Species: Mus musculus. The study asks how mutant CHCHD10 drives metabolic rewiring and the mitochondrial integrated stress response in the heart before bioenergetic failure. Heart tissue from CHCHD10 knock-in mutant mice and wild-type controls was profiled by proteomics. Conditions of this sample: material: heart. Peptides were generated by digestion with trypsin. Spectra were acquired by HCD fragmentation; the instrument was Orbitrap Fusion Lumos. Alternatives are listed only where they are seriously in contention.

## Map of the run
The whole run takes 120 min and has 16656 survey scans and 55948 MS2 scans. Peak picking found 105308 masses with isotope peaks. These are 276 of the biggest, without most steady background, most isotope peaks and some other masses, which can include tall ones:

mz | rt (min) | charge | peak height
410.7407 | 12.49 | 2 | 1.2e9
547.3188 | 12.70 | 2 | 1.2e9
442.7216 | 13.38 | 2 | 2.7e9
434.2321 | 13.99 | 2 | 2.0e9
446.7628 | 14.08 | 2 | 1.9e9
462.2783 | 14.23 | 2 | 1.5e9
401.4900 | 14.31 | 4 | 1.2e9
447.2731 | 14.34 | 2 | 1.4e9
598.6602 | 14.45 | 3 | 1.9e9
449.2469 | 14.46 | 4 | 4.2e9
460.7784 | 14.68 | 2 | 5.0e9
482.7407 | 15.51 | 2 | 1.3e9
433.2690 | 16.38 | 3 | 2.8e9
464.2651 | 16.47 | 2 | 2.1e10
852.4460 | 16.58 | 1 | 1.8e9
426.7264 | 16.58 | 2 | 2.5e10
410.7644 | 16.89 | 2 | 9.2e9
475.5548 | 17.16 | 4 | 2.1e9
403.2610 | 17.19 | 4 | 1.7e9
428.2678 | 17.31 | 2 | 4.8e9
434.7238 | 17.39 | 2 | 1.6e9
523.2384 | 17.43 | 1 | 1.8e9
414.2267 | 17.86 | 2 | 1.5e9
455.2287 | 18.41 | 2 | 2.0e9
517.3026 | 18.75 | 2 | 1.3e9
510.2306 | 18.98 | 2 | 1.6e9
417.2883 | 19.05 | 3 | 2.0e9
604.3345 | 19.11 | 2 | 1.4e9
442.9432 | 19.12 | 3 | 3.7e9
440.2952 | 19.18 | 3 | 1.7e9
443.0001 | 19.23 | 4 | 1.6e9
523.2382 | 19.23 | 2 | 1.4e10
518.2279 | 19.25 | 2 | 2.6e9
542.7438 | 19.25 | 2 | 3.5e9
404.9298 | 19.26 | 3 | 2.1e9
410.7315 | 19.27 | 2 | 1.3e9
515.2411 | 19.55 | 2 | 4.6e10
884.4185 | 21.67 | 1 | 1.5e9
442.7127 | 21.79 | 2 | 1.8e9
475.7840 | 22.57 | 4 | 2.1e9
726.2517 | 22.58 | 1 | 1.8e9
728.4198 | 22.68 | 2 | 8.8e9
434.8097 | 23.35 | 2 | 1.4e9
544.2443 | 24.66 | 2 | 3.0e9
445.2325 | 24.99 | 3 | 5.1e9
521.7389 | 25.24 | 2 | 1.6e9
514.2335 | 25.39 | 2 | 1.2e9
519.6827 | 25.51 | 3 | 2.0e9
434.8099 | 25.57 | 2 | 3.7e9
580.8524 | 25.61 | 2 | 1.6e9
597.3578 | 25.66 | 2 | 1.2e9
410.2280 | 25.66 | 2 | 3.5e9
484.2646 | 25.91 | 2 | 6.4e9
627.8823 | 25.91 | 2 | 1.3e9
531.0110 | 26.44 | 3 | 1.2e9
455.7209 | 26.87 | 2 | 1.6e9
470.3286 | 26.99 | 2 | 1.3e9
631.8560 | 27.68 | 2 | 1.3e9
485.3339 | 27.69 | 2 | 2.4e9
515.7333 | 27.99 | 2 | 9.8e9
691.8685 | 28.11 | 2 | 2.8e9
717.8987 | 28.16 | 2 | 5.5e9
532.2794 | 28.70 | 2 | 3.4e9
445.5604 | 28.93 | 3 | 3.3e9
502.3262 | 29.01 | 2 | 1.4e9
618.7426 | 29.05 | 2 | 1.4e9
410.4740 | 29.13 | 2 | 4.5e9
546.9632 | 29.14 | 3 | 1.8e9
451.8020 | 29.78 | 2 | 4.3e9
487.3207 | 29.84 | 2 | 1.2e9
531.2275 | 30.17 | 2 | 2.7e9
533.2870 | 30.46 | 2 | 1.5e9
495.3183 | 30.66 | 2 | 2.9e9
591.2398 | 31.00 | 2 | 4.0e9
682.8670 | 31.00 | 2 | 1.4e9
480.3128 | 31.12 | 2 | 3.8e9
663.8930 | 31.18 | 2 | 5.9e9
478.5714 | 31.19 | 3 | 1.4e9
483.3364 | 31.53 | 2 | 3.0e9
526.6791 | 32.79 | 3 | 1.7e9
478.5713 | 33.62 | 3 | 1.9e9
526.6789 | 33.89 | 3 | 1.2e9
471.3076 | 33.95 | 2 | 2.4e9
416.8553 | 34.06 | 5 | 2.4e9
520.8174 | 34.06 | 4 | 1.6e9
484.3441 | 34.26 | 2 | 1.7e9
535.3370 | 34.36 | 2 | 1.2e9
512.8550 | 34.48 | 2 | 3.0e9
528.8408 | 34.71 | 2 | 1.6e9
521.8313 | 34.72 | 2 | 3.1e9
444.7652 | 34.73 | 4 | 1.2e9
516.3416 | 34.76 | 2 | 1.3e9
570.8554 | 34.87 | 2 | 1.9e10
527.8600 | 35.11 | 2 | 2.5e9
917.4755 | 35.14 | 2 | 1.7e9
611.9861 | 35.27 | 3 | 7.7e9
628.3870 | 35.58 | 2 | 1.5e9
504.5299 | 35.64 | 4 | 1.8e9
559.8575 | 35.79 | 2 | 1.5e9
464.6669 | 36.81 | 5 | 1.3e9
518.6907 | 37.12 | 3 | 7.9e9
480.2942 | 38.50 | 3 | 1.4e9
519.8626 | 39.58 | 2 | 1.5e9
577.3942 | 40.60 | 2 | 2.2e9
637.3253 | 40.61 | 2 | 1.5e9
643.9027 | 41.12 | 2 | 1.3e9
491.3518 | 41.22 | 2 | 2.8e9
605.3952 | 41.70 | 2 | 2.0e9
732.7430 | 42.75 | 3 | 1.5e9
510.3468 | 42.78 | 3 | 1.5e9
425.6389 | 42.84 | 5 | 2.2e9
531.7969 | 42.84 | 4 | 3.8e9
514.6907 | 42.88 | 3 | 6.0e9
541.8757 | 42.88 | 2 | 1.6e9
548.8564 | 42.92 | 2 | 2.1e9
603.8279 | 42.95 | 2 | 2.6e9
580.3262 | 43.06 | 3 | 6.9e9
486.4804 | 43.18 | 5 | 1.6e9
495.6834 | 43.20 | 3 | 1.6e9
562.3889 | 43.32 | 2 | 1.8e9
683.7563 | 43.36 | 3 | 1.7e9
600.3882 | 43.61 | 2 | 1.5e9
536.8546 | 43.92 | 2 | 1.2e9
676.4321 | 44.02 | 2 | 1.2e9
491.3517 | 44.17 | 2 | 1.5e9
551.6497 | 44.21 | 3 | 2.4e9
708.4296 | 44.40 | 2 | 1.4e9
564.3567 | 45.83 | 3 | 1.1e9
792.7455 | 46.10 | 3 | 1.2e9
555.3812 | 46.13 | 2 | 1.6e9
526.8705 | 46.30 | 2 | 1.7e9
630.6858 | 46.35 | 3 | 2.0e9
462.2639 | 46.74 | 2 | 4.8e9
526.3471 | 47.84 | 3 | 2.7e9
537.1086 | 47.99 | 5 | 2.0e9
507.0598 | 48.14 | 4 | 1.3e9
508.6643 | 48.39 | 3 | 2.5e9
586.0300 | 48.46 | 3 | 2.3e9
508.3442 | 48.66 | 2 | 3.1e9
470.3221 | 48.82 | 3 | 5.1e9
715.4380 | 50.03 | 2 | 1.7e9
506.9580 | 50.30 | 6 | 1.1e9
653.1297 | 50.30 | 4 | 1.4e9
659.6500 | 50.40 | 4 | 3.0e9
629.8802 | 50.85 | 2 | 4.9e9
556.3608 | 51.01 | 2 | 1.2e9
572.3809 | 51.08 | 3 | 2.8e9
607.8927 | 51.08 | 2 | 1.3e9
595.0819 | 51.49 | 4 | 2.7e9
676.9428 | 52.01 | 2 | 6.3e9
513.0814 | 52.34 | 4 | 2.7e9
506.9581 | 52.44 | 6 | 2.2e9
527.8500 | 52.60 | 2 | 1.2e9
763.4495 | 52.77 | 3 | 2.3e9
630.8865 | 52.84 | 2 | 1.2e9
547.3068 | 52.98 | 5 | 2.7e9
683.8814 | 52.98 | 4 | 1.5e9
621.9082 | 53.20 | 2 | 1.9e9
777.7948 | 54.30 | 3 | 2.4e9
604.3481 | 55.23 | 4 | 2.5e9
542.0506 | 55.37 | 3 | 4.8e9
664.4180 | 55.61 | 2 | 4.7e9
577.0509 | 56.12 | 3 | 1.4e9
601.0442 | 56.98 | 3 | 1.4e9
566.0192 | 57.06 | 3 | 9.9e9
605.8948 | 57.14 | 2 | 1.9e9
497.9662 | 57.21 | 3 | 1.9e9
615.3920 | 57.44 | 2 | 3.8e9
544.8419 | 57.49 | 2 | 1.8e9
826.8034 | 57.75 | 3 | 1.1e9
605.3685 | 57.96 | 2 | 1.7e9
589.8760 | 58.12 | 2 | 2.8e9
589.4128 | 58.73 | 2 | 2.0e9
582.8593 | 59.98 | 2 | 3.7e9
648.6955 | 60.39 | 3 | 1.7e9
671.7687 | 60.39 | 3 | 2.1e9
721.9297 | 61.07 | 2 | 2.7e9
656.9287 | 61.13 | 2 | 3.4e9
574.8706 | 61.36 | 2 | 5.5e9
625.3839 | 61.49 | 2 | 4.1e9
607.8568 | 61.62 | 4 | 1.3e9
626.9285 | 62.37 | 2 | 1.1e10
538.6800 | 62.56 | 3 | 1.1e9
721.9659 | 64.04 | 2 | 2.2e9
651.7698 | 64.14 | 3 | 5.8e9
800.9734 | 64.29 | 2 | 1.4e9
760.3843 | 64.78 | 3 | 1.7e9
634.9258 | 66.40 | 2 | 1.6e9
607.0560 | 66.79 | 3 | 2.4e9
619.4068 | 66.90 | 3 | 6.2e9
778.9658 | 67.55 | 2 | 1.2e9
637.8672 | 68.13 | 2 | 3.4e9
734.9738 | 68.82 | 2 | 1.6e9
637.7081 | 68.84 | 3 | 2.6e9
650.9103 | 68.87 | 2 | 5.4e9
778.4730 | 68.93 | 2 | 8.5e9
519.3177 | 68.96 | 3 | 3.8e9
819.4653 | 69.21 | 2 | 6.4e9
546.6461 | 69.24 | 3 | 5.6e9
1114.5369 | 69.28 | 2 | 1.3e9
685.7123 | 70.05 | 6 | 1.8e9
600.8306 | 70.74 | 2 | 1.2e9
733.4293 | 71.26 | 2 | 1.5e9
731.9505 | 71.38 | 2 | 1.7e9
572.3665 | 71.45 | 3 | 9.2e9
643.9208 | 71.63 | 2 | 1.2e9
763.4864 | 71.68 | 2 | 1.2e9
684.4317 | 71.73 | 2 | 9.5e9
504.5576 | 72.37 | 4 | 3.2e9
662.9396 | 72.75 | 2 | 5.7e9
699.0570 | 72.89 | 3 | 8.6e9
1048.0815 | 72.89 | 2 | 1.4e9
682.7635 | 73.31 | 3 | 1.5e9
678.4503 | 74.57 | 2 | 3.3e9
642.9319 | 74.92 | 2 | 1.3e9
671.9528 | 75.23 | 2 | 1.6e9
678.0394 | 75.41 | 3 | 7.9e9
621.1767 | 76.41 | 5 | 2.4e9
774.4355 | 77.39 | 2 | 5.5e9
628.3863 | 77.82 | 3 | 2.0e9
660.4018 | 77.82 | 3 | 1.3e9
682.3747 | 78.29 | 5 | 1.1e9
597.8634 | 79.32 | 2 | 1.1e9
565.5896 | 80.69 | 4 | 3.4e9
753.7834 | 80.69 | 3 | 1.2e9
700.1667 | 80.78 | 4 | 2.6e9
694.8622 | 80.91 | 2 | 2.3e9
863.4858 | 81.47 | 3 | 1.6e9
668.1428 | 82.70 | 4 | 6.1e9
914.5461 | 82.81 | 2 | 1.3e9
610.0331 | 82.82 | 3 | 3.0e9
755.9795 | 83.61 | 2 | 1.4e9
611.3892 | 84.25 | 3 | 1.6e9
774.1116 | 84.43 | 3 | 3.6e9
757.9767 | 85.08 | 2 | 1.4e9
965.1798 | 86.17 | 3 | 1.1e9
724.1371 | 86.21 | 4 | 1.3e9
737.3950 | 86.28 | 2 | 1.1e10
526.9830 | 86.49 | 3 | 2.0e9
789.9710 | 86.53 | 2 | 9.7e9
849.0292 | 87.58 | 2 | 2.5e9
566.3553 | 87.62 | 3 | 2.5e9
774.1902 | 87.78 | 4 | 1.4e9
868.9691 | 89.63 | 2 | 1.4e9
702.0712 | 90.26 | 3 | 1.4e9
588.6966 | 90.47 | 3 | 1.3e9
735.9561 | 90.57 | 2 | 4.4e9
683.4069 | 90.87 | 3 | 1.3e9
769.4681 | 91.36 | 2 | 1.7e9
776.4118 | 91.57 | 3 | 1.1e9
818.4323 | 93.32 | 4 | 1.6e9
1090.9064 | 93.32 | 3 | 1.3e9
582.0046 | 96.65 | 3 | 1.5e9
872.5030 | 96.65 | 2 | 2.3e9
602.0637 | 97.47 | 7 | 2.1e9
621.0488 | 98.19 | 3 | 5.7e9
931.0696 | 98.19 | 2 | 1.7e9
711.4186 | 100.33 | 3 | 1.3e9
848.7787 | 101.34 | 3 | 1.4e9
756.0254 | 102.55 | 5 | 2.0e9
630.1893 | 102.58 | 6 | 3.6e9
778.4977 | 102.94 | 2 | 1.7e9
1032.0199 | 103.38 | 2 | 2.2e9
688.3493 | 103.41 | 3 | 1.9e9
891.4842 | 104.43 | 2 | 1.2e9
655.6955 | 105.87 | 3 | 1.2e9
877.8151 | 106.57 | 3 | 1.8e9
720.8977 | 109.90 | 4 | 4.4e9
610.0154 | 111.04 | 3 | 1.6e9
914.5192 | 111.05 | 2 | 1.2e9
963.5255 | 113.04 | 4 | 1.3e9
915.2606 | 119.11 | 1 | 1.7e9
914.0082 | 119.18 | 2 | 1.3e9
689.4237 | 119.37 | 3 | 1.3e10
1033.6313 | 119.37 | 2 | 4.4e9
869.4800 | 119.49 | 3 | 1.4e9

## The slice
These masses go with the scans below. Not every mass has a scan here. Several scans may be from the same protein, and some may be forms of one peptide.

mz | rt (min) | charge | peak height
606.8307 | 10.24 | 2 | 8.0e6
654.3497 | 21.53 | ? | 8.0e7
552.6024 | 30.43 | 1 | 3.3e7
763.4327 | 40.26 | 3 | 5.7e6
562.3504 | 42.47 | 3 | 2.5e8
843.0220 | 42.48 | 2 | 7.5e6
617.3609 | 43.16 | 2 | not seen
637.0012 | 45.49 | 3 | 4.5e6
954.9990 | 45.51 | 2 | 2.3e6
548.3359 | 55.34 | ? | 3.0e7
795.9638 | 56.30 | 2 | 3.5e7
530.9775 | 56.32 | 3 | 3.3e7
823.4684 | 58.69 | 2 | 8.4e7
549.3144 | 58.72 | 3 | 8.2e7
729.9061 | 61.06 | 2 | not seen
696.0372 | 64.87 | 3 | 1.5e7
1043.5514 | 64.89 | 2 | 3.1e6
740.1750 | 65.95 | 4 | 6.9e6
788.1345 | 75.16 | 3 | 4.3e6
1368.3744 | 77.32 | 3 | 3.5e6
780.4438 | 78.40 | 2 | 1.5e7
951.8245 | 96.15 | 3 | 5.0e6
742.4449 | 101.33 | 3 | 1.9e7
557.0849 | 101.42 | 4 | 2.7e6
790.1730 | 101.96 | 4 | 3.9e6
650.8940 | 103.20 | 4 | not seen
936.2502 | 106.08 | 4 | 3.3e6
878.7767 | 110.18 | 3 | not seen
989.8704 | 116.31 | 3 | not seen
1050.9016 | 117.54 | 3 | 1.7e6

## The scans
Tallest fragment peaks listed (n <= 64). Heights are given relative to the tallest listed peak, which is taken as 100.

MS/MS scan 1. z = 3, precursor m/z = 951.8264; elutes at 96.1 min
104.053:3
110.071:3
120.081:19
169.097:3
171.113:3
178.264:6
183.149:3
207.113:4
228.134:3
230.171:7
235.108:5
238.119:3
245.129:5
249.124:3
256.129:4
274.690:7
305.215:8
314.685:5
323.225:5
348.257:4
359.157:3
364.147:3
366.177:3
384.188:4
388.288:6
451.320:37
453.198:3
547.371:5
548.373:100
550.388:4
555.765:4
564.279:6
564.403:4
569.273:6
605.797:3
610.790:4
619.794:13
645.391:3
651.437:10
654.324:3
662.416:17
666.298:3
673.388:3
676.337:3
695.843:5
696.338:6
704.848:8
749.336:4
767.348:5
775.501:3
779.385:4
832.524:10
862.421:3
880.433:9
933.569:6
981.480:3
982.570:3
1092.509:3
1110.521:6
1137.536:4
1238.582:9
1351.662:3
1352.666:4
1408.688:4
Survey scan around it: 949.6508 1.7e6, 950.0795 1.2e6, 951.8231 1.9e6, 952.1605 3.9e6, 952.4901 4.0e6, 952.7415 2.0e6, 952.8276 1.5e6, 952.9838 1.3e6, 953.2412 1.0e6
Peaks accounted for: [(104.05, "M immonium"), (110.07, "H immonium"), (120.08, "F immonium"), (171.11, "a2"), (207.11, "int. FS-CO"), (228.13, "a3"), (235.11, "int. FS"), (238.12, "b3-H2O"), (249.12, "int. FT"), (256.13, "b3"), (274.69, "y2^2"), (305.22, "intact tag"), (359.16, "int. TEQ"), (451.32, "y1"), (548.37, "y2"), (555.77, "b10^2"), (610.79, "b11-H2O^2"), (619.79, "b11^2"), (645.39, "y3-NH3"), (662.42, "y3"), (666.30, "int. PGTWSH"), (676.34, "b12^2"), (695.84, "b13-H2O^2"), (696.34, "b13-NH3^2"), (704.85, "b13^2"), (749.34, "b7-H2O"), (767.35, "b7"), (775.50, "y4"), (832.52, "y5"), (862.42, "b8-H2O"), (880.43, "b8"), (933.57, "y6"), (981.48, "b9"), (1092.51, "b10-H2O"), (1110.52, "b10"), (1238.58, "b11"), (1351.66, "b12"), (1352.67, "b12 iso1"), (1408.69, "b13")]
ID: TPGTWSHITEQIGMFSFTGLNPK[+304.2071]
Chance of being right: 0.99

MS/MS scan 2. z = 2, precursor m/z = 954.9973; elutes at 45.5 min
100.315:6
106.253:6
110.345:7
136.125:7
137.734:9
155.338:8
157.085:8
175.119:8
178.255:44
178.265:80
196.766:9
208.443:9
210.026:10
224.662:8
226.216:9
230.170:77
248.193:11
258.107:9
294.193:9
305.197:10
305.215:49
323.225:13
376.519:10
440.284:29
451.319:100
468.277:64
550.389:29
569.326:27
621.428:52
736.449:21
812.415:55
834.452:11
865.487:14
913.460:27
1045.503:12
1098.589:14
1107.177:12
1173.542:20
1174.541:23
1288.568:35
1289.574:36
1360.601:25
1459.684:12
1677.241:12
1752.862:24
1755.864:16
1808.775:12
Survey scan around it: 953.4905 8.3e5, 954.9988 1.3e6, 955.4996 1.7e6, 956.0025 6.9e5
Peaks accounted for: [(305.22, "intact tag"), (440.28, "a1"), (451.32, "y1"), (468.28, "b1"), (550.39, "y2"), (569.33, "b2"), (621.43, "y3"), (736.45, "y4"), (812.42, "b4"), (913.46, "b5"), (1173.54, "b7"), (1174.54, "b7 iso1"), (1288.57, "b8"), (1289.57, "b8 iso1")]
ID: [+304.2071]-YTQDTMEDAVK[+304.2071]
Chance of being right: 0.99

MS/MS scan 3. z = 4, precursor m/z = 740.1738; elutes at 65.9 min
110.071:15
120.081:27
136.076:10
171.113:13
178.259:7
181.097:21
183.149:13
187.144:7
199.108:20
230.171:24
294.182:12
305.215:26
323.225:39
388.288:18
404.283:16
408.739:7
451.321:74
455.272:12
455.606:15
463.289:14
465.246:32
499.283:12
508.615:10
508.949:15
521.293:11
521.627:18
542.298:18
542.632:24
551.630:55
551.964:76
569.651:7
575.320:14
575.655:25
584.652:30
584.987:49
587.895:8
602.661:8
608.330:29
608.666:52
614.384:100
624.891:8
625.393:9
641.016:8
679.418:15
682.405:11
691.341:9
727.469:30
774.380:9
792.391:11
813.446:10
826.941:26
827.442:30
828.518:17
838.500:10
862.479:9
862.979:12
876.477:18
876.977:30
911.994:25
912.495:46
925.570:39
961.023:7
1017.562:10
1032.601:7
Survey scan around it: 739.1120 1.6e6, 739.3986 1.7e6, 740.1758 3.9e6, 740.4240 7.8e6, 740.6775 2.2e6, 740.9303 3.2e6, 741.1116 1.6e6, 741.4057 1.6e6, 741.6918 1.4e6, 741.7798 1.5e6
Peaks accounted for: [(110.07, "H immonium"), (120.08, "F immonium"), (136.08, "Y immonium"), (171.11, "int. VA"), (181.10, "int. PT-H2O"), (199.11, "int. PT"), (305.22, "intact tag"), (404.28, "b1"), (408.74, "b5^2"), (451.32, "y1"), (455.27, "b7^3"), (455.61, "b7^3 iso1"), (463.29, "y5^2"), (508.62, "b8^3"), (508.95, "b8^3 iso1"), (551.63, "b9^3"), (551.96, "b9^3 iso1"), (584.65, "b10^3"), (584.99, "b10^3 iso1"), (608.33, "b11^3"), (608.67, "b11^3 iso1"), (614.38, "y2"), (624.89, "b6^2"), (625.39, "b6^2 iso1"), (679.42, "b4"), (682.41, "b7^2"), (727.47, "y3"), (826.94, "b9^2"), (827.44, "b9^2 iso1"), (828.52, "y4"), (876.48, "b10^2"), (876.98, "b10^2 iso1"), (911.99, "b11^2"), (912.50, "b11^2 iso1"), (925.57, "y5")]
ID: [+304.2071]-VFGAHK[+304.2071]DC[+57.0215]EVAPLPTIYK[+304.2071]
Chance of being right: 0.99

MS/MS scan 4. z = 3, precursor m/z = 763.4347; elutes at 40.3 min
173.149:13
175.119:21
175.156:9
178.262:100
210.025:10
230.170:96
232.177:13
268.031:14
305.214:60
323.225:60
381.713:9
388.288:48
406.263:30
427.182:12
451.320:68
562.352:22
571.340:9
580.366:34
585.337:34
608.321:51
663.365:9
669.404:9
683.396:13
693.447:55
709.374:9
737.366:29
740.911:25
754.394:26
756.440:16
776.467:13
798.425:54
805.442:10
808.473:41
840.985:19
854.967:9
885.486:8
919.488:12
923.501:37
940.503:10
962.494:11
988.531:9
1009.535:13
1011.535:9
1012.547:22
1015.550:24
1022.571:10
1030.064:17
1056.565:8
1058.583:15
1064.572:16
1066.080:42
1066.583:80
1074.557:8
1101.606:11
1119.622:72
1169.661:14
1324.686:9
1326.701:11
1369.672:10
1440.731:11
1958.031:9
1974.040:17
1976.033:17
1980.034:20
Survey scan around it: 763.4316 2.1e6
Peaks accounted for: [(305.21, "intact tag"), (406.26, "b1"), (427.18, "int. PVDD"), (451.32, "y1"), (562.35, "y2-H2O"), (580.37, "y2"), (585.34, "b5^2"), (608.32, "b3"), (683.40, "b7^2"), (693.45, "y3"), (709.37, "a4"), (737.37, "b4"), (740.91, "b8^2"), (776.47, "y8^2"), (798.43, "b9^2"), (808.47, "y4"), (840.99, "y9^2"), (854.97, "b10^2"), (919.49, "b11^2"), (923.50, "y5"), (1022.57, "y6"), (1101.61, "y7-H2O"), (1119.62, "y7"), (1169.66, "b5")]
ID: [+304.2071]-TSDEK[+304.2071]PVDDIEK[+304.2071]
Chance of being right: 0.99

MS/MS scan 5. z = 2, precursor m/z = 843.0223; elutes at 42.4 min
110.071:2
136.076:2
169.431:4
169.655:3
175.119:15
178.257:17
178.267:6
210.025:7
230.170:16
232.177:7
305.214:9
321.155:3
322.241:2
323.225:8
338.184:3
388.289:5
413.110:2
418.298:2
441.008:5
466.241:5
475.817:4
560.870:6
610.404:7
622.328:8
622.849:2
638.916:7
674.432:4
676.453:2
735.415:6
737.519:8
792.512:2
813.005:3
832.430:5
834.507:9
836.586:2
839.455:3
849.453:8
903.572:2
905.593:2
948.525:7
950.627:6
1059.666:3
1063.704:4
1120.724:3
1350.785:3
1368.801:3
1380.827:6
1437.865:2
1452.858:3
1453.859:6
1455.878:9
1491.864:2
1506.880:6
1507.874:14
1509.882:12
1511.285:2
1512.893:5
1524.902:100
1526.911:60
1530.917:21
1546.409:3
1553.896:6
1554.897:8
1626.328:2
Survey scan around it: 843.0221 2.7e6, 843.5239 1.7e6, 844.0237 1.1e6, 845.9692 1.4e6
Peaks accounted for: [(136.08, "Y immonium"), (175.12, "y1"), (305.21, "intact tag"), (321.16, "y2-NH3"), (338.18, "y2"), (466.24, "y4"), (560.87, "b5^2"), (610.40, "b6^2"), (622.33, "y6"), (638.92, "b7^2"), (674.43, "b8^2"), (735.42, "y7"), (737.52, "b1"), (832.43, "y8-NH3"), (834.51, "prec-NH3^2"), (836.59, "b2"), (849.45, "y8"), (948.53, "y9"), (950.63, "b3"), (1063.70, "b4"), (1120.72, "b5")]
ID: [+304.2071]-K[+304.2071]VNLGVGAYR
Chance of being right: 0.99

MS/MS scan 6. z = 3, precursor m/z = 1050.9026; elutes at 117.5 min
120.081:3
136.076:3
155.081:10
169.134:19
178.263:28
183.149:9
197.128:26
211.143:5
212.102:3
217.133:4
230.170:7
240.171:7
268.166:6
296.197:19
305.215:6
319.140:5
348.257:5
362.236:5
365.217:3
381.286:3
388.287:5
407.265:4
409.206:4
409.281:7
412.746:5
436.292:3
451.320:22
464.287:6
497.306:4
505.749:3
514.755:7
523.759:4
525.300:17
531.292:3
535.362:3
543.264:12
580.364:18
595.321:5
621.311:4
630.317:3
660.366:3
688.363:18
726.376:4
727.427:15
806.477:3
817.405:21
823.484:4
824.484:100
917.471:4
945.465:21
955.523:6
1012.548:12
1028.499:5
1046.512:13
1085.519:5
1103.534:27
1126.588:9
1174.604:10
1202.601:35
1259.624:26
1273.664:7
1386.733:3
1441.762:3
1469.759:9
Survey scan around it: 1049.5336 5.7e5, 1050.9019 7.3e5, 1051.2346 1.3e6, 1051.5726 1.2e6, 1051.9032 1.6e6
Peaks accounted for: [(120.08, "F immonium"), (136.08, "Y immonium"), (155.08, "int. GP"), (169.13, "int. PV-CO"), (183.15, "int. PL-CO"), (197.13, "int. PV"), (211.14, "int. PL"), (268.17, "int. GPL"), (296.20, "int. PVV"), (305.22, "intact tag"), (319.14, "int. FNG"), (362.24, "b1"), (365.22, "int. GPLP"), (407.27, "int. PLPV"), (409.28, "int. LPVV"), (412.75, "y4^2"), (451.32, "y1"), (497.31, "a2"), (525.30, "b2"), (580.36, "y2"), (660.37, "a3"), (688.36, "b3"), (727.43, "y3"), (806.48, "y4-H2O"), (817.41, "b4"), (824.48, "y4"), (917.47, "a5"), (945.47, "b5"), (955.52, "y5"), (1012.55, "y6"), (1028.50, "b6-H2O"), (1046.51, "b6"), (1085.52, "b7-H2O"), (1103.53, "b7"), (1126.59, "y7"), (1174.60, "a8"), (1202.60, "b8"), (1259.62, "b9"), (1273.66, "y8"), (1386.73, "y9"), (1441.76, "a11"), (1469.76, "b11")]
ID: [+304.2071]-GYYEQTGVGPLPVVLFNGMPFEK[+304.2071]
Chance of being right: 0.99

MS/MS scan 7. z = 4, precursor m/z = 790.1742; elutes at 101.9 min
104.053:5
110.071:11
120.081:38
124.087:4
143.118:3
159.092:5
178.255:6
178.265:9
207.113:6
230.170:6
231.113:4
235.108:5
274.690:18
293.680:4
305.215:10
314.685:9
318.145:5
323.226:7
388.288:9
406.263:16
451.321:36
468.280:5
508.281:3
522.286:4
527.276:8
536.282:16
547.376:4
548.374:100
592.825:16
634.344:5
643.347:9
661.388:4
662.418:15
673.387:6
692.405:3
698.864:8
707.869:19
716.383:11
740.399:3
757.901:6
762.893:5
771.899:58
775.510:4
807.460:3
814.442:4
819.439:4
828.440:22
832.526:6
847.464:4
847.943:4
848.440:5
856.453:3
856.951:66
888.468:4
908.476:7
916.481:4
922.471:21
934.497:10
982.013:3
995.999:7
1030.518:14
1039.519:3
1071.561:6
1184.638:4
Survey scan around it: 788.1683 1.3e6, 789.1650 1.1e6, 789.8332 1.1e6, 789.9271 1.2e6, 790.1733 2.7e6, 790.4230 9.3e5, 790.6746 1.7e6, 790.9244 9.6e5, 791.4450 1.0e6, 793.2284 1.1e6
Against scan 1, the neutral mass is about 304.21 Da heavier. The peaks in common include that scan's y1, y2, y2^2, y3 and y5. Moved by the same mass, divided by the ion's charge: that scan's b7 to 1071.56, b8 to 1184.64, b10^2 to 707.87, b11^2 to 771.90, b12^2 to 828.44.
Peaks accounted for: [(104.05, "M immonium"), (110.07, "H immonium"), (120.08, "F immonium"), (159.09, "W immonium"), (207.11, "int. FS-CO"), (235.11, "int. FS"), (274.69, "y2^2"), (305.22, "intact tag"), (406.26, "b1"), (451.32, "y1"), (527.28, "b7-H2O^2"), (536.28, "b7^2"), (548.37, "y2"), (592.83, "b8^2"), (634.34, "b9-H2O^2"), (643.35, "b9^2"), (661.39, "b4"), (662.42, "y3"), (698.86, "b10-H2O^2"), (707.87, "b10^2"), (762.89, "b11-H2O^2"), (771.90, "b11^2"), (819.44, "b12-H2O^2"), (828.44, "b12^2"), (832.53, "y5"), (847.46, "b5"), (847.94, "b13-H2O^2"), (848.44, "b13-NH3^2"), (856.95, "b13^2"), (916.48, "b6-H2O"), (922.47, "b14^2"), (934.50, "b6"), (996.00, "b15^2"), (1030.52, "b16-H2O^2"), (1039.52, "b16^2"), (1071.56, "b7"), (1184.64, "b8")]
ID: [+304.2071]-TPGTWSHITEQIGMFSFTGLNPK[+304.2071]
Chance of being right: 0.99

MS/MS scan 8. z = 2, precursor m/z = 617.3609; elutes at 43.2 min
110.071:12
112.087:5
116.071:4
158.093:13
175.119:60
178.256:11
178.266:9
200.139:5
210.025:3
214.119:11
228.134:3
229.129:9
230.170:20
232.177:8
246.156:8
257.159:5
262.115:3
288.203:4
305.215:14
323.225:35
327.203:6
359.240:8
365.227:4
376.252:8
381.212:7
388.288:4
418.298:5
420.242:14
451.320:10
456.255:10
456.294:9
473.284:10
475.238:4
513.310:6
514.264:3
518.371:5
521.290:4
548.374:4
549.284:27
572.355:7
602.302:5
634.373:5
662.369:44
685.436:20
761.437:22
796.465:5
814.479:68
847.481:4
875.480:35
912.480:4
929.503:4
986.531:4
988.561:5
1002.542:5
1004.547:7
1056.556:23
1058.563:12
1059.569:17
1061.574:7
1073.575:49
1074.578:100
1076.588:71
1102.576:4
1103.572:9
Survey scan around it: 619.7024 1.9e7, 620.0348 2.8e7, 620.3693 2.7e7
Peaks accounted for: [(112.09, "R-NH3 immonium"), (158.09, "y1-NH3"), (175.12, "y1"), (200.14, "int. NI-CO"), (214.12, "int. VN"), (228.13, "int. NI"), (229.13, "y2-NH3"), (246.16, "y2"), (305.22, "intact tag"), (327.20, "int. IVN"), (359.24, "y3"), (420.24, "b1"), (456.26, "y4-NH3"), (473.28, "y4"), (521.29, "a2"), (549.28, "b2"), (572.36, "y5"), (634.37, "a3"), (662.37, "b3"), (685.44, "y6"), (761.44, "b4"), (796.47, "y7-H2O"), (814.48, "y7"), (847.48, "a5"), (875.48, "b5"), (988.56, "b6")]
ID: [+304.2071]-DEIVNIAR
Chance of being right: 0.99

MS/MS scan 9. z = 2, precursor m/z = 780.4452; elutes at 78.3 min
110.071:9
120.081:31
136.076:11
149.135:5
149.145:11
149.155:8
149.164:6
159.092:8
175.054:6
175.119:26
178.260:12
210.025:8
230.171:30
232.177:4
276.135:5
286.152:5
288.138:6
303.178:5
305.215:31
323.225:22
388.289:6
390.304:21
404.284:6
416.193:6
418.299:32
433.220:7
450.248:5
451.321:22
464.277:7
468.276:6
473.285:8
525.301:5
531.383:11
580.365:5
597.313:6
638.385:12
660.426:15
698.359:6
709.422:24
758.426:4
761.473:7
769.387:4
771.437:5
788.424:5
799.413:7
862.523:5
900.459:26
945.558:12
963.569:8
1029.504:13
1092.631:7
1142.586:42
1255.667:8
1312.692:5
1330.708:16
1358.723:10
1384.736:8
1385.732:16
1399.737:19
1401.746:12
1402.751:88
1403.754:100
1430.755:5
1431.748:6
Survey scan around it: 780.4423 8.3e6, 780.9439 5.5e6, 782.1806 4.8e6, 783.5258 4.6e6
Peaks accounted for: [(120.08, "F immonium"), (175.12, "y1"), (286.15, "y2-NH3"), (303.18, "y2"), (305.22, "intact tag"), (390.30, "a1"), (418.30, "b1"), (433.22, "y3-NH3"), (450.25, "y3"), (531.38, "b2"), (597.31, "y4"), (660.43, "b3"), (698.36, "y5"), (761.47, "b4"), (771.44, "prec-H2O^2"), (799.41, "y6"), (862.52, "b5"), (900.46, "y7"), (945.56, "b6-H2O"), (963.57, "b6"), (1029.50, "y8"), (1092.63, "b7-H2O"), (1142.59, "y9")]
ID: [+304.2071]-ILETTTFFQR
Chance of being right: 0.99

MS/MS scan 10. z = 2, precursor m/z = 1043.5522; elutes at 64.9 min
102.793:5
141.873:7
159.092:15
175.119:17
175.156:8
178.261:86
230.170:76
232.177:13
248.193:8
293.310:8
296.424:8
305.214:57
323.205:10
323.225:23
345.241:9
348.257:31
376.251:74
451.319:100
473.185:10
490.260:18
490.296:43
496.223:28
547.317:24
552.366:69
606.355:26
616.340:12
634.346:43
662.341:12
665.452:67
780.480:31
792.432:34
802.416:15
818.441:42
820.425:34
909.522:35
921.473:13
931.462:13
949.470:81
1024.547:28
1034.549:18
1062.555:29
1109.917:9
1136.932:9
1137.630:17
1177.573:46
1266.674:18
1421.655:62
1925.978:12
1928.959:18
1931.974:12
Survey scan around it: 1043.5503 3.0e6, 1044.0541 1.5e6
Peaks accounted for: [(159.09, "W immonium"), (305.21, "intact tag"), (348.26, "a1"), (376.25, "b1"), (451.32, "y1"), (473.19, "int. LDED"), (490.30, "b2"), (547.32, "b3"), (552.37, "y2"), (606.36, "a4"), (616.34, "b4-H2O"), (634.35, "b4"), (665.45, "y3"), (780.48, "y4"), (792.43, "a5"), (802.42, "b5-H2O"), (820.43, "b5"), (909.52, "y5"), (921.47, "a6"), (931.46, "b6-H2O"), (949.47, "b6"), (1024.55, "y6"), (1034.55, "prec-H2O^2"), (1062.56, "b7"), (1137.63, "y7"), (1177.57, "b8"), (1266.67, "y8"), (1421.66, "b10")]
ID: [+304.2071]-ANGSWELDEDLTK[+304.2071]
Chance of being right: 0.99

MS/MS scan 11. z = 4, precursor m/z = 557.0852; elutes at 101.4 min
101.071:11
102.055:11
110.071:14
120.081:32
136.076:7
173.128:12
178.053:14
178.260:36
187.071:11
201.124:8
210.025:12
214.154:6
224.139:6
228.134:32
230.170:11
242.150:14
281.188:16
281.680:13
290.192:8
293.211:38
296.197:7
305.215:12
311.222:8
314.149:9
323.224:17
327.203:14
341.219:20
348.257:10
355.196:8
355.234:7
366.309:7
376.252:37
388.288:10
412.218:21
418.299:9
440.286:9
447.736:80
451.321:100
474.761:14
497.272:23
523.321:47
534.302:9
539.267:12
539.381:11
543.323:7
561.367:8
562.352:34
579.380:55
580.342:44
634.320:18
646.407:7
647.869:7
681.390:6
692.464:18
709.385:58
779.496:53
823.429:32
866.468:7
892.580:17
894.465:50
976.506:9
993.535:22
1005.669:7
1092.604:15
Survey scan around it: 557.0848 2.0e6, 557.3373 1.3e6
Peaks accounted for: [(101.07, "Q immonium"), (102.06, "E immonium"), (120.08, "F immonium"), (173.13, "int. IS-CO"), (187.07, "int. GE"), (201.12, "int. IS"), (214.15, "int. QL-CO"), (228.13, "int. VQ"), (242.15, "int. QL"), (281.68, "y2-NH3^2"), (290.19, "y2^2"), (305.22, "intact tag"), (327.20, "int. VVQ"), (341.22, "int. VQL"), (348.26, "a1"), (355.23, "int. QLI"), (376.25, "b1"), (440.29, "int. VVQL"), (451.32, "y1"), (523.32, "b2"), (561.37, "y2-H2O"), (562.35, "y2-NH3"), (579.38, "y2"), (580.34, "b3"), (681.39, "a4"), (692.46, "y3"), (709.39, "b4"), (779.50, "y4"), (823.43, "b5"), (866.47, "a6"), (892.58, "y5"), (894.47, "b6"), (976.51, "b7-NH3"), (993.54, "b7"), (1005.67, "y6"), (1092.60, "b8")]
ID: [+304.2071]-AFGENAVVQLISLQK[+304.2071]
Chance of being right: 0.99

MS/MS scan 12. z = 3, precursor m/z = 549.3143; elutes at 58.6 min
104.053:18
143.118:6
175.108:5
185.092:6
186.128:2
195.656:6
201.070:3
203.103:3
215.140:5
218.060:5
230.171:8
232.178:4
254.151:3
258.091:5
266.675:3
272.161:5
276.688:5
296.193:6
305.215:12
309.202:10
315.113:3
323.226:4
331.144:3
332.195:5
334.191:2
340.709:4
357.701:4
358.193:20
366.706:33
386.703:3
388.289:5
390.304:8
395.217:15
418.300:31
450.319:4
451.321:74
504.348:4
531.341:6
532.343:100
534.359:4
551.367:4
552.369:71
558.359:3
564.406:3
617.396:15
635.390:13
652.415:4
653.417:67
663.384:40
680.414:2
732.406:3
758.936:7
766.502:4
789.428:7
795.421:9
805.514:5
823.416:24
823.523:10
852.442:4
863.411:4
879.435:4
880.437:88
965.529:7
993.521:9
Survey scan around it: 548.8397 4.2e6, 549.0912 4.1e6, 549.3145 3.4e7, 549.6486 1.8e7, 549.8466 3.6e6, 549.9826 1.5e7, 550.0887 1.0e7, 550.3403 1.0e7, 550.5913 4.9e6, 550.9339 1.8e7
Peaks accounted for: [(104.05, "M immonium"), (175.11, "int. TT-CO"), (185.09, "int. TT-H2O"), (203.10, "int. TT"), (215.14, "int. LT"), (218.06, "int. C[+57.0215]G"), (254.15, "int. GLT-H2O"), (272.16, "int. GLT"), (276.69, "y2^2"), (305.22, "intact tag"), (331.14, "int. C[+57.0215]GL"), (390.30, "a1"), (418.30, "b1"), (451.32, "y1"), (504.35, "a2"), (532.34, "b2"), (534.36, "y2-H2O"), (552.37, "y2"), (635.39, "a3"), (653.42, "y3"), (663.38, "b3"), (766.50, "y4"), (795.42, "a4"), (805.51, "y5-H2O"), (823.42, "b4"), (823.52, "y5"), (852.44, "a5"), (863.41, "b5-NH3"), (880.44, "b5"), (965.53, "a6"), (993.52, "b6")]
ID: [+304.2071]-INMC[+57.0215]GLTTK[+304.2071]
Chance of being right: 0.99

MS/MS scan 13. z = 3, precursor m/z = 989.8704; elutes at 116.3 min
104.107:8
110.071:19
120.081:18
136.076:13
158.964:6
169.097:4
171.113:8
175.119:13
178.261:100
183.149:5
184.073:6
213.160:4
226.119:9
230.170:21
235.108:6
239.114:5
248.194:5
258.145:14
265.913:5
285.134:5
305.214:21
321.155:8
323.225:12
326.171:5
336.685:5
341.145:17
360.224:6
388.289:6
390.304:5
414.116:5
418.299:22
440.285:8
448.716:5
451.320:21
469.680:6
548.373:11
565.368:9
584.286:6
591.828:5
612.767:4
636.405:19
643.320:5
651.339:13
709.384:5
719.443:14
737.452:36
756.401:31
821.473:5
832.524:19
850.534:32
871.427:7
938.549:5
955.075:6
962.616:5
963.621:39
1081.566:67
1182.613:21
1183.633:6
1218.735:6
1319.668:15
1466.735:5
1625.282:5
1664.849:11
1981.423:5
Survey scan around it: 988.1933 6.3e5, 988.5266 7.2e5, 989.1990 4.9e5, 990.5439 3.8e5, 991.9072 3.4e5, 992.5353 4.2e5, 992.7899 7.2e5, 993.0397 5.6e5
Peaks accounted for: [(110.07, "H immonium"), (120.08, "F immonium"), (136.08, "Y immonium"), (175.12, "y1"), (226.12, "int. PQ"), (235.11, "int. YA"), (239.11, "int. HT"), (285.13, "int. FH"), (305.21, "intact tag"), (326.17, "int. PLD"), (341.15, "int. PQD"), (390.30, "a1"), (418.30, "b1"), (565.37, "b2"), (584.29, "int. PTFHT"), (636.41, "b3"), (643.32, "y5"), (651.34, "y11-H2O^2"), (719.44, "b4-H2O"), (737.45, "b4"), (756.40, "y6"), (832.52, "b5-H2O"), (850.53, "b5"), (871.43, "y7"), (963.62, "b6"), (1081.57, "y9"), (1182.61, "y10"), (1319.67, "y11"), (1466.74, "y12"), (1664.85, "y14")]
ID: [+304.2071]-LFATLLPQDPTFHTPLDLYAYAR
Chance of being right: 0.99

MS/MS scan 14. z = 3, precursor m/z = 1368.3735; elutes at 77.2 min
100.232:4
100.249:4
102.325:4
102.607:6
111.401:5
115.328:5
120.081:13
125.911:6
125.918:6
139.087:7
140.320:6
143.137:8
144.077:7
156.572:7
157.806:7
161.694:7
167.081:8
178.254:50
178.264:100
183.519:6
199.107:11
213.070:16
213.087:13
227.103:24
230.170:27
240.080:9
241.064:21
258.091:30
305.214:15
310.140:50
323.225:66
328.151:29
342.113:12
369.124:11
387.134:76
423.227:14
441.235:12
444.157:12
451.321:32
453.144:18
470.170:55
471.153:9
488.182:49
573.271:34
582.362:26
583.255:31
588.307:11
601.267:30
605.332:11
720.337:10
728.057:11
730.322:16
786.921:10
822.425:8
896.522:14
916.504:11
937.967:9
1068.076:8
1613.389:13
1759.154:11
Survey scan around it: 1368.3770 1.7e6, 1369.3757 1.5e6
Peaks accounted for: no assignments
ID: none found

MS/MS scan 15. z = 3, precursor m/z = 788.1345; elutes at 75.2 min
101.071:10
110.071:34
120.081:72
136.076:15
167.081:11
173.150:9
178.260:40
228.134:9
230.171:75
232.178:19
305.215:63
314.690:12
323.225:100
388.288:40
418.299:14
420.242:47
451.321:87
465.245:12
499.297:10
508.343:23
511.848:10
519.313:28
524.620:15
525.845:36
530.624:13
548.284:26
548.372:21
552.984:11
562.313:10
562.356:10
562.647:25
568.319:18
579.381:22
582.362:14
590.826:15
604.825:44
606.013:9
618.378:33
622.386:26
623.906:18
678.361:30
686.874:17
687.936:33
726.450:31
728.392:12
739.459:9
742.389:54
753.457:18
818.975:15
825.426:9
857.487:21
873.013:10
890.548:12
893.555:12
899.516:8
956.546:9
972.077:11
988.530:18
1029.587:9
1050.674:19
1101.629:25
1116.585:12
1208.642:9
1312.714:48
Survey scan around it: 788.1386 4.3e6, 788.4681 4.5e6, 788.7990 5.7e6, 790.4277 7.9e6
Peaks accounted for: [(101.07, "Q immonium"), (120.08, "F immonium"), (305.22, "intact tag"), (420.24, "b1"), (451.32, "y1"), (519.31, "b2"), (525.85, "b4^2"), (562.36, "y2-NH3"), (579.38, "y2"), (618.38, "b3"), (623.91, "b6^2"), (687.94, "b7^2"), (726.45, "y3"), (753.46, "b8^2"), (818.98, "b9^2"), (857.49, "y4"), (873.01, "y9^2"), (956.55, "b11^2"), (972.08, "y11^2"), (988.53, "y5"), (1050.67, "b4"), (1116.59, "y6"), (1312.71, "y8")]
ID: [+304.2071]-DVVK[+304.2071]PVQMMFQK[+304.2071]
Chance of being right: 0.99

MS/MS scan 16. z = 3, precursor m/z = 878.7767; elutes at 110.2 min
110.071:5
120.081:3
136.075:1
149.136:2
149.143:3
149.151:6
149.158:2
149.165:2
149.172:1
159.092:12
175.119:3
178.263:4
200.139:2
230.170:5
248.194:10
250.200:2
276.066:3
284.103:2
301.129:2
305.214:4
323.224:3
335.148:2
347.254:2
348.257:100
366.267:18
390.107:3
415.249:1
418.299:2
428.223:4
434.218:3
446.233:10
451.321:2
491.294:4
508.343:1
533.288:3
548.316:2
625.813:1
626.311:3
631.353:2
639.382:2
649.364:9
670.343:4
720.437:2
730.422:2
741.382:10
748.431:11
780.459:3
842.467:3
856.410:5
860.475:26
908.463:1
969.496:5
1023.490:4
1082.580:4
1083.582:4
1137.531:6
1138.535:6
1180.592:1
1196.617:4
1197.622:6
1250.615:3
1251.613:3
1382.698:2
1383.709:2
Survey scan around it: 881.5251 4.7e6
Peaks accounted for: [(110.07, "H immonium"), (159.09, "W immonium"), (175.12, "y1"), (305.21, "intact tag"), (335.15, "y2"), (390.11, "int. C[+57.0215]DN"), (434.22, "y3"), (491.29, "b1"), (533.29, "y4"), (548.32, "b2"), (631.35, "b3-H2O"), (649.36, "b3"), (670.34, "y5"), (720.44, "a4"), (730.42, "b4-H2O"), (741.38, "y6"), (748.43, "b4"), (856.41, "y7"), (908.46, "b5"), (969.50, "y8"), (1023.49, "b6"), (1082.58, "y9"), (1083.58, "y9 iso1"), (1137.53, "b7"), (1138.54, "b7 iso1"), (1196.62, "y10"), (1197.62, "y10 iso1"), (1250.62, "b8"), (1251.61, "b8 iso1"), (1382.70, "y11"), (1383.71, "y11 iso1")]
ID: [+304.2071]-WGTVC[+57.0215]DNLWNLLDAHVVC[+57.0215]R isolated at M+2
Chance of being right: 0.99

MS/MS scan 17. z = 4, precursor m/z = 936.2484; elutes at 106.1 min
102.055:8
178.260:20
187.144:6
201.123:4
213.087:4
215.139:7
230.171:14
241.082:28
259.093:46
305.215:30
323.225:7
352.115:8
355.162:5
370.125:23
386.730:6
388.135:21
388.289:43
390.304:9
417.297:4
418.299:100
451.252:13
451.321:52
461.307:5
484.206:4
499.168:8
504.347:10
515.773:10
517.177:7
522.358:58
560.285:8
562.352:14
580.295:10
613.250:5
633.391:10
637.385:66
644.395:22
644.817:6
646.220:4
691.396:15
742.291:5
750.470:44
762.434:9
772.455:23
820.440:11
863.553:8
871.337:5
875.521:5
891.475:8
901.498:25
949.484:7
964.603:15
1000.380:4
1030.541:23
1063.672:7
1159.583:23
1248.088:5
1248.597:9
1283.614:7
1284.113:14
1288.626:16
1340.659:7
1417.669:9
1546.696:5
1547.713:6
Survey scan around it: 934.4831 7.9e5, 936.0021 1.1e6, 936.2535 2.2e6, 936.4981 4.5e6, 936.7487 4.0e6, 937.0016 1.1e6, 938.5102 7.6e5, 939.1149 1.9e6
Peaks accounted for: [(102.06, "E immonium"), (187.14, "int. TL-CO"), (201.12, "int. VT"), (215.14, "int. TL"), (241.08, "int. EE-H2O"), (259.09, "int. EE"), (305.22, "intact tag"), (355.16, "int. PEQ"), (370.13, "int. EEE-H2O"), (388.14, "int. EEE"), (390.30, "a1"), (418.30, "b1"), (451.32, "y1"), (484.21, "int. PEQE"), (504.35, "y2-H2O"), (517.18, "int. EEEE"), (522.36, "y2"), (562.35, "int. EK[+304.2071]"), (613.25, "int. PEQEE"), (633.39, "int. EK[+304.2071]A"), (637.39, "y3"), (644.40, "b3"), (691.40, "int. EEK[+304.2071]"), (742.29, "int. PEQEEE"), (750.47, "y4"), (762.43, "int. EEK[+304.2071]A"), (772.46, "b4"), (820.44, "int. EEEK[+304.2071]"), (863.55, "y5"), (901.50, "b5"), (964.60, "y6"), (1030.54, "b6"), (1063.67, "y7"), (1159.58, "b7"), (1248.09, "b15^2"), (1248.60, "b15^2 iso1"), (1283.61, "b16^2"), (1284.11, "b16^2 iso1"), (1288.63, "b8"), (1417.67, "b9")]
ID: [+304.2071]-LPEQEEEEEEEEEEK[+304.2071]ALVTLLDAK[+304.2071]
Chance of being right: 0.99

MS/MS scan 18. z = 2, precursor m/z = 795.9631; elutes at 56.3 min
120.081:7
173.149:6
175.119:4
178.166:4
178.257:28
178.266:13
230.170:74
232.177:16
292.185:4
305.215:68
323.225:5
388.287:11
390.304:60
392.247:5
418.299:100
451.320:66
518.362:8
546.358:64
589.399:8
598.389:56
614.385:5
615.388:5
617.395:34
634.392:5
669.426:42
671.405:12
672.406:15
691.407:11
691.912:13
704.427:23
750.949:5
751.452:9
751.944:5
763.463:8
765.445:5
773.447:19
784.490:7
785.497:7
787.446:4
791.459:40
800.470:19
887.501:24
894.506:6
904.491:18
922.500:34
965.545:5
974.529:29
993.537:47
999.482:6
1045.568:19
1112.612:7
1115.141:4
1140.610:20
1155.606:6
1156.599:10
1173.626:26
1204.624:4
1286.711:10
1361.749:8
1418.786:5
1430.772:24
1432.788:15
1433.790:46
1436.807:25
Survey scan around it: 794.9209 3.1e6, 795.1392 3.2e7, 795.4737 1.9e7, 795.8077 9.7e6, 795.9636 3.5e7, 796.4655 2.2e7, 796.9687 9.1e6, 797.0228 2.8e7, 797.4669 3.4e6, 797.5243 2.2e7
Peaks accounted for: [(120.08, "F immonium"), (305.22, "intact tag"), (390.30, "a1"), (418.30, "b1"), (451.32, "y1"), (518.36, "a2"), (546.36, "b2"), (589.40, "a3"), (598.39, "y2"), (617.40, "b3"), (669.43, "y3"), (704.43, "b4"), (763.46, "a5"), (773.45, "b5-H2O"), (787.45, "prec-NH3^2"), (791.46, "b5"), (800.47, "y4"), (887.50, "y5"), (894.51, "a6"), (904.49, "b6-H2O"), (922.50, "b6"), (965.55, "a7"), (974.53, "y6"), (993.54, "b7"), (1045.57, "y7"), (1112.61, "a8"), (1140.61, "b8"), (1155.61, "y8-H2O"), (1156.60, "y8-NH3"), (1173.63, "y8")]
ID: [+304.2071]-IQASSMAFK[+304.2071]
Chance of being right: 0.99

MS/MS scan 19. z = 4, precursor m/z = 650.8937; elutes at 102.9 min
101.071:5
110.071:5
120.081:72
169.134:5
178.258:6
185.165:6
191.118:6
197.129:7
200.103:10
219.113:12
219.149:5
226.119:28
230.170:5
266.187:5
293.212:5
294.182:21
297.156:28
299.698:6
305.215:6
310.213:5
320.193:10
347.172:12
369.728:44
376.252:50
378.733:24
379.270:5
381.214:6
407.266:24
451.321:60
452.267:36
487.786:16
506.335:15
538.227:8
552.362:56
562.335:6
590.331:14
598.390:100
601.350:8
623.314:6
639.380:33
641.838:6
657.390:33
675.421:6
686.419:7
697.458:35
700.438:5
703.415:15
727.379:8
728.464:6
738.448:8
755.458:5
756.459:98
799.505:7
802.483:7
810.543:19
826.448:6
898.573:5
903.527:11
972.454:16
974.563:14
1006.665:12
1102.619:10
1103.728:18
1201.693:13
Peaks accounted for: [(101.07, "Q immonium"), (120.08, "F immonium"), (169.13, "int. VP-CO"), (191.12, "int. FA-CO"), (197.13, "int. VP"), (200.10, "int. AQ"), (219.11, "int. FA"), (226.12, "int. PQ"), (294.18, "int. PPV"), (297.16, "int. PQA"), (299.70, "y2^2"), (305.22, "intact tag"), (310.21, "int. PVL"), (347.17, "int. FAQ"), (376.25, "b1"), (381.21, "int. PPSV"), (407.27, "int. PPVL"), (451.32, "y1"), (506.34, "int. PPVLV"), (552.36, "y7^2"), (590.33, "int. PQAPPV"), (598.39, "y2"), (639.38, "b4-H2O"), (657.39, "b4"), (697.46, "y3"), (700.44, "y10^2"), (728.46, "a5"), (738.45, "b5-H2O"), (756.46, "b5"), (810.54, "y4"), (903.53, "b6"), (974.56, "b7"), (1006.67, "y6"), (1102.62, "b8"), (1201.69, "b9")]
ID: [+304.2071]-APPSVFAQVPQAPPVLVFK[+304.2071]
Chance of being right: 0.99

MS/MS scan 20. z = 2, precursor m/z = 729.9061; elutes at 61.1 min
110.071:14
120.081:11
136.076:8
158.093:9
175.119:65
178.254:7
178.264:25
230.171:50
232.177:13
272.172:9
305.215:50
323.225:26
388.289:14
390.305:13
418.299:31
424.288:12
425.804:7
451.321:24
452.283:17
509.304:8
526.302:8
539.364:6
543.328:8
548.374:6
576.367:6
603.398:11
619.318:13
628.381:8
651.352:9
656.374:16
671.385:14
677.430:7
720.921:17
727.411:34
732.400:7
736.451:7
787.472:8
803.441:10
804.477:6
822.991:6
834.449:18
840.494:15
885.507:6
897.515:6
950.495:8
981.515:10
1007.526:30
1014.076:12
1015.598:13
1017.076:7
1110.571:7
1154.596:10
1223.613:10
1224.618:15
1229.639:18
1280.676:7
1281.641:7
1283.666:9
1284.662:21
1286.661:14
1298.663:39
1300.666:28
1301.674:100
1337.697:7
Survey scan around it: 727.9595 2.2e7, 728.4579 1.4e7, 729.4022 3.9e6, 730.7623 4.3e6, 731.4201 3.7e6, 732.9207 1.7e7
Peaks accounted for: [(120.08, "F immonium"), (158.09, "y1-NH3"), (175.12, "y1"), (305.22, "intact tag"), (424.29, "a1"), (452.28, "b1"), (509.30, "b2"), (619.32, "y6"), (628.38, "a3"), (656.37, "b3"), (727.41, "b4"), (732.40, "y7"), (803.44, "y8"), (840.49, "b5"), (897.52, "b6"), (1007.53, "y10")]
ID: [+304.2071]-FGFAIGSQTAR
Chance of being right: 0.99
Likely also present: [+304.2071]-LK[+304.2071]INQFYGAPTAVR (3+), giving y5 543.33, y7 671.39, y8 834.45, y9 981.52, y11 1223.61

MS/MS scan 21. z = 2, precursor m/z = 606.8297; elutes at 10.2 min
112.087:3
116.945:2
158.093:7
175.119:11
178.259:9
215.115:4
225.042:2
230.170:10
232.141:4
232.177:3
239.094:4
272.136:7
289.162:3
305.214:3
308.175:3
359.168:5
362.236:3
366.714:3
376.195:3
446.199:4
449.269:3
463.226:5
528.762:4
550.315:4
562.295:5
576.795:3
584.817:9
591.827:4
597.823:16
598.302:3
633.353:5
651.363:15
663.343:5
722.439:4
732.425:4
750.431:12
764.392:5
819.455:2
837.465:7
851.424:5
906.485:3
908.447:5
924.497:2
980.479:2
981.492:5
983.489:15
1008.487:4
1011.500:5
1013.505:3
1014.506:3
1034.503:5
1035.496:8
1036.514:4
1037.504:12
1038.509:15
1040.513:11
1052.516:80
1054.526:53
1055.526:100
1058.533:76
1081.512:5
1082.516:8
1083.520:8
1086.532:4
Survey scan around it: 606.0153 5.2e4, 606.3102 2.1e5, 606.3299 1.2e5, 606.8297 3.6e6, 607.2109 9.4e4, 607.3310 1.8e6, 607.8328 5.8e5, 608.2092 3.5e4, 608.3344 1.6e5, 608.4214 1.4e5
Peaks accounted for: [(112.09, "R-NH3 immonium"), (158.09, "y1-NH3"), (175.12, "y1"), (215.12, "y2-NH3"), (232.14, "y2"), (272.14, "y3-NH3"), (289.16, "y3"), (305.21, "intact tag"), (359.17, "y4-NH3"), (362.24, "b1"), (376.20, "y4"), (446.20, "y5-NH3"), (449.27, "b2"), (463.23, "y5"), (550.32, "b3"), (562.30, "y6"), (597.82, "prec-H2O^2"), (633.35, "b4-H2O"), (651.36, "b4"), (663.34, "y7"), (722.44, "a5"), (732.43, "b5-H2O"), (750.43, "b5"), (764.39, "y8"), (819.46, "b6-H2O"), (837.47, "b6"), (851.42, "y9"), (906.49, "b7-H2O"), (924.50, "b7")]
ID: [+304.2071]-GSTTVSSGGR
Chance of being right: 0.99

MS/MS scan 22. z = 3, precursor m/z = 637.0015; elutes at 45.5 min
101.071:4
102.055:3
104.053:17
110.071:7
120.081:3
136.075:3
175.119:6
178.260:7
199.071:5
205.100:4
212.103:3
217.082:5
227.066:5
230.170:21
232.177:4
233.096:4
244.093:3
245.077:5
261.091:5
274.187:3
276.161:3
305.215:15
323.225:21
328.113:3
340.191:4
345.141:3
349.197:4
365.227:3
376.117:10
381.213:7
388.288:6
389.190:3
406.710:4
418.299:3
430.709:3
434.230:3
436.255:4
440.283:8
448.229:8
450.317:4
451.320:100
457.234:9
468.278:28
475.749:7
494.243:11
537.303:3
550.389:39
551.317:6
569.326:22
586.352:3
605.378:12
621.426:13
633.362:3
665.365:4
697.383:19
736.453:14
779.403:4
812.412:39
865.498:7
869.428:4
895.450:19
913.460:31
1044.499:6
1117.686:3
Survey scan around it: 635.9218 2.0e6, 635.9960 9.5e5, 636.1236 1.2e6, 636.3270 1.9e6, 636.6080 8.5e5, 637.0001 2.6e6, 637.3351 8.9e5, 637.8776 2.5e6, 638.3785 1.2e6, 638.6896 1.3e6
Same neutral mass as scan 2, at another charge and at about the same time. Shared peaks include scan 2's b1, b2, b4, b5, y1, y2, y3 and y4.
Peaks accounted for: [(101.07, "Q immonium"), (102.06, "E immonium"), (104.05, "M immonium"), (136.08, "Y immonium"), (199.07, "int. DT-H2O"), (205.10, "int. TM-CO"), (217.08, "int. DT"), (227.07, "int. ED-H2O"), (233.10, "int. TM"), (244.09, "int. QD"), (245.08, "int. ED"), (261.09, "int. ME"), (305.22, "intact tag"), (345.14, "int. TQD"), (376.12, "int. MED"), (440.28, "a1"), (451.32, "y1"), (468.28, "b1"), (550.39, "y2"), (551.32, "b2-H2O"), (569.33, "b2"), (621.43, "y3"), (697.38, "b3"), (736.45, "y4"), (812.41, "b4"), (865.50, "y5"), (895.45, "b5-H2O"), (913.46, "b5"), (1044.50, "b6")]
ID: [+304.2071]-YTQDTMEDAVK[+304.2071]
Chance of being right: 0.99

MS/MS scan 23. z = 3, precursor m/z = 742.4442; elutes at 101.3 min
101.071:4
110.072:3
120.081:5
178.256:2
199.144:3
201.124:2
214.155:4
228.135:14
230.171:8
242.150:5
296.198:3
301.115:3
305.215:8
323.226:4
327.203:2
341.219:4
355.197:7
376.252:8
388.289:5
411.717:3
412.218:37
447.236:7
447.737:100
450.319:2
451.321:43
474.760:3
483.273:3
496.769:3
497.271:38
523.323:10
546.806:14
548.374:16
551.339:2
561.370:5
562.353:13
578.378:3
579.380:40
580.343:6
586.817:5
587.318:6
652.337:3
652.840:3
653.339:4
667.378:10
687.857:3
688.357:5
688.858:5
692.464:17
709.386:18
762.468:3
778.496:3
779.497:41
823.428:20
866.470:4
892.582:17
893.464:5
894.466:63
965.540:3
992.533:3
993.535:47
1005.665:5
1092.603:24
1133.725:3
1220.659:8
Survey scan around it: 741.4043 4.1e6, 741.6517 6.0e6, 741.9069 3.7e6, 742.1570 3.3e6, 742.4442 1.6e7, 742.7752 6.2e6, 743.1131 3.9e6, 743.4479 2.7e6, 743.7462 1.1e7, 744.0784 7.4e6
The same neutral mass as scan 11, at another charge and at about the same time. Shared peaks include scan 11's b7, b8, y1, y2, y3, y4, y5 and y6.
Peaks accounted for: [(101.07, "Q immonium"), (120.08, "F immonium"), (199.14, "int. VV"), (201.12, "int. IS"), (214.16, "int. QL-CO"), (228.14, "int. VQ"), (242.15, "int. QL"), (301.12, "int. GEN"), (305.22, "intact tag"), (327.20, "int. VVQ"), (341.22, "int. VQL"), (376.25, "b1"), (451.32, "y1"), (523.32, "b2"), (561.37, "y2-H2O"), (562.35, "y2-NH3"), (579.38, "y2"), (580.34, "b3"), (692.46, "y3"), (709.39, "b4"), (762.47, "y4-NH3"), (779.50, "y4"), (823.43, "b5"), (866.47, "a6"), (892.58, "y5"), (894.47, "b6"), (965.54, "a7"), (993.54, "b7"), (1005.67, "y6"), (1092.60, "b8"), (1133.73, "y7"), (1220.66, "b9")]
ID: [+304.2071]-AFGENAVVQLISLQK[+304.2071]
Chance of being right: 0.99

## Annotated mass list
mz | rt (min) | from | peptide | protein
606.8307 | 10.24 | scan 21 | [+304.2071]-GSTTVSSGGR | Trim54
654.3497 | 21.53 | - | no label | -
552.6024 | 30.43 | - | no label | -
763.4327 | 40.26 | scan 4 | [+304.2071]-TSDEK[+304.2071]PVDDIEK[+304.2071] | Mrpl1
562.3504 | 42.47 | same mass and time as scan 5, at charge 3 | [+304.2071]-K[+304.2071]VNLGVGAYR | Got1
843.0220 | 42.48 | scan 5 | [+304.2071]-K[+304.2071]VNLGVGAYR | Got1
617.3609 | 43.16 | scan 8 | [+304.2071]-DEIVNIAR | Rpl12
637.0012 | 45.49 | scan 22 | [+304.2071]-YTQDTMEDAVK[+304.2071] | Vwa5a
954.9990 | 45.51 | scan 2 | [+304.2071]-YTQDTMEDAVK[+304.2071] | Vwa5a
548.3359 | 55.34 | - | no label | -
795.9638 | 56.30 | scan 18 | [+304.2071]-IQASSMAFK[+304.2071] | Tagln2
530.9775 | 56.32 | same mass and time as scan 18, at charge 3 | [+304.2071]-IQASSMAFK[+304.2071] | Tagln2
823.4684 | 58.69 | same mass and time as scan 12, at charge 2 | [+304.2071]-INMC[+57.0215]GLTTK[+304.2071] | Got1
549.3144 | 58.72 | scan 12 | [+304.2071]-INMC[+57.0215]GLTTK[+304.2071] | Got1
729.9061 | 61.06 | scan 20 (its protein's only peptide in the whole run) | [+304.2071]-FGFAIGSQTAR | Pcnp (rests on one peptide)
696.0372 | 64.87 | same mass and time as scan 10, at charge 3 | [+304.2071]-ANGSWELDEDLTK[+304.2071] | Vwa5a
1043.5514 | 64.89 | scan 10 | [+304.2071]-ANGSWELDEDLTK[+304.2071] | Vwa5a
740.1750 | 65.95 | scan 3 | [+304.2071]-VFGAHK[+304.2071]DC[+57.0215]EVAPLPTIYK[+304.2071] | Trim54
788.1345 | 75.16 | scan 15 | [+304.2071]-DVVK[+304.2071]PVQMMFQK[+304.2071] | Serpinb6b
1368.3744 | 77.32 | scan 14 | no label | -
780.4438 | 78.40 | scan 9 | [+304.2071]-ILETTTFFQR | Uggt1
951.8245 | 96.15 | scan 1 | TPGTWSHITEQIGMFSFTGLNPK[+304.2071] | Got1
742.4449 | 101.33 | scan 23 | [+304.2071]-AFGENAVVQLISLQK[+304.2071] | Vwa5a
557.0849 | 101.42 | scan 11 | [+304.2071]-AFGENAVVQLISLQK[+304.2071] | Vwa5a
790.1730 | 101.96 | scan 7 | [+304.2071]-TPGTWSHITEQIGMFSFTGLNPK[+304.2071] | Got1
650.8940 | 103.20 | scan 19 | [+304.2071]-APPSVFAQVPQAPPVLVFK[+304.2071] | Got1
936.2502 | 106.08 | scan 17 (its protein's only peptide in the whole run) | [+304.2071]-LPEQEEEEEEEEEEK[+304.2071]ALVTLLDAK[+304.2071] | Ppm1f (rests on one peptide)
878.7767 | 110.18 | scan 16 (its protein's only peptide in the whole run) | [+304.2071]-WGTVC[+57.0215]DNLWNLLDAHVVC[+57.0215]R isolated at M+2 | Lgals3bp (rests on one peptide)
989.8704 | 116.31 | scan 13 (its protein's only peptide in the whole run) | [+304.2071]-LFATLLPQDPTFHTPLDLYAYAR | Lgals3bp (rests on one peptide)
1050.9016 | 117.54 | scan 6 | [+304.2071]-GYYEQTGVGPLPVVLFNGMPFEK[+304.2071] | Uggt1

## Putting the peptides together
- Scans 1, 5, 7, 12 and 19: 4 peptides of Aspartate aminotransferase, cytoplasmic (Got1, P05201). These scans cover residues 2-20, 33-42, 347-369 and 388-396 of its 413 residues.
- Scans 2, 10, 11, 22 and 23: 3 peptides of von Willebrand factor A domain-containing protein 5A (Vwa5a, Q99KC8). These scans cover residues 345-355 and 682-709 of its 793 residues.
- Scans 3 and 21: 2 peptides of Tripartite motif-containing protein 54 (Trim54, Q9ERP3). These scans cover residues 66-75 and 151-168 of its 366 residues.
- Scans 6 and 9: 2 peptides of UDP-glucose:glycoprotein glucosyltransferase 1 (Uggt1, Q6P5E4). These scans cover residues 621-643 and 659-668 of its 1551 residues.
- Scans 13 and 16: 2 peptides of Galectin-3-binding protein (Lgals3bp, Q07797). These scans cover residues 45-63 and 246-268 of its 577 residues.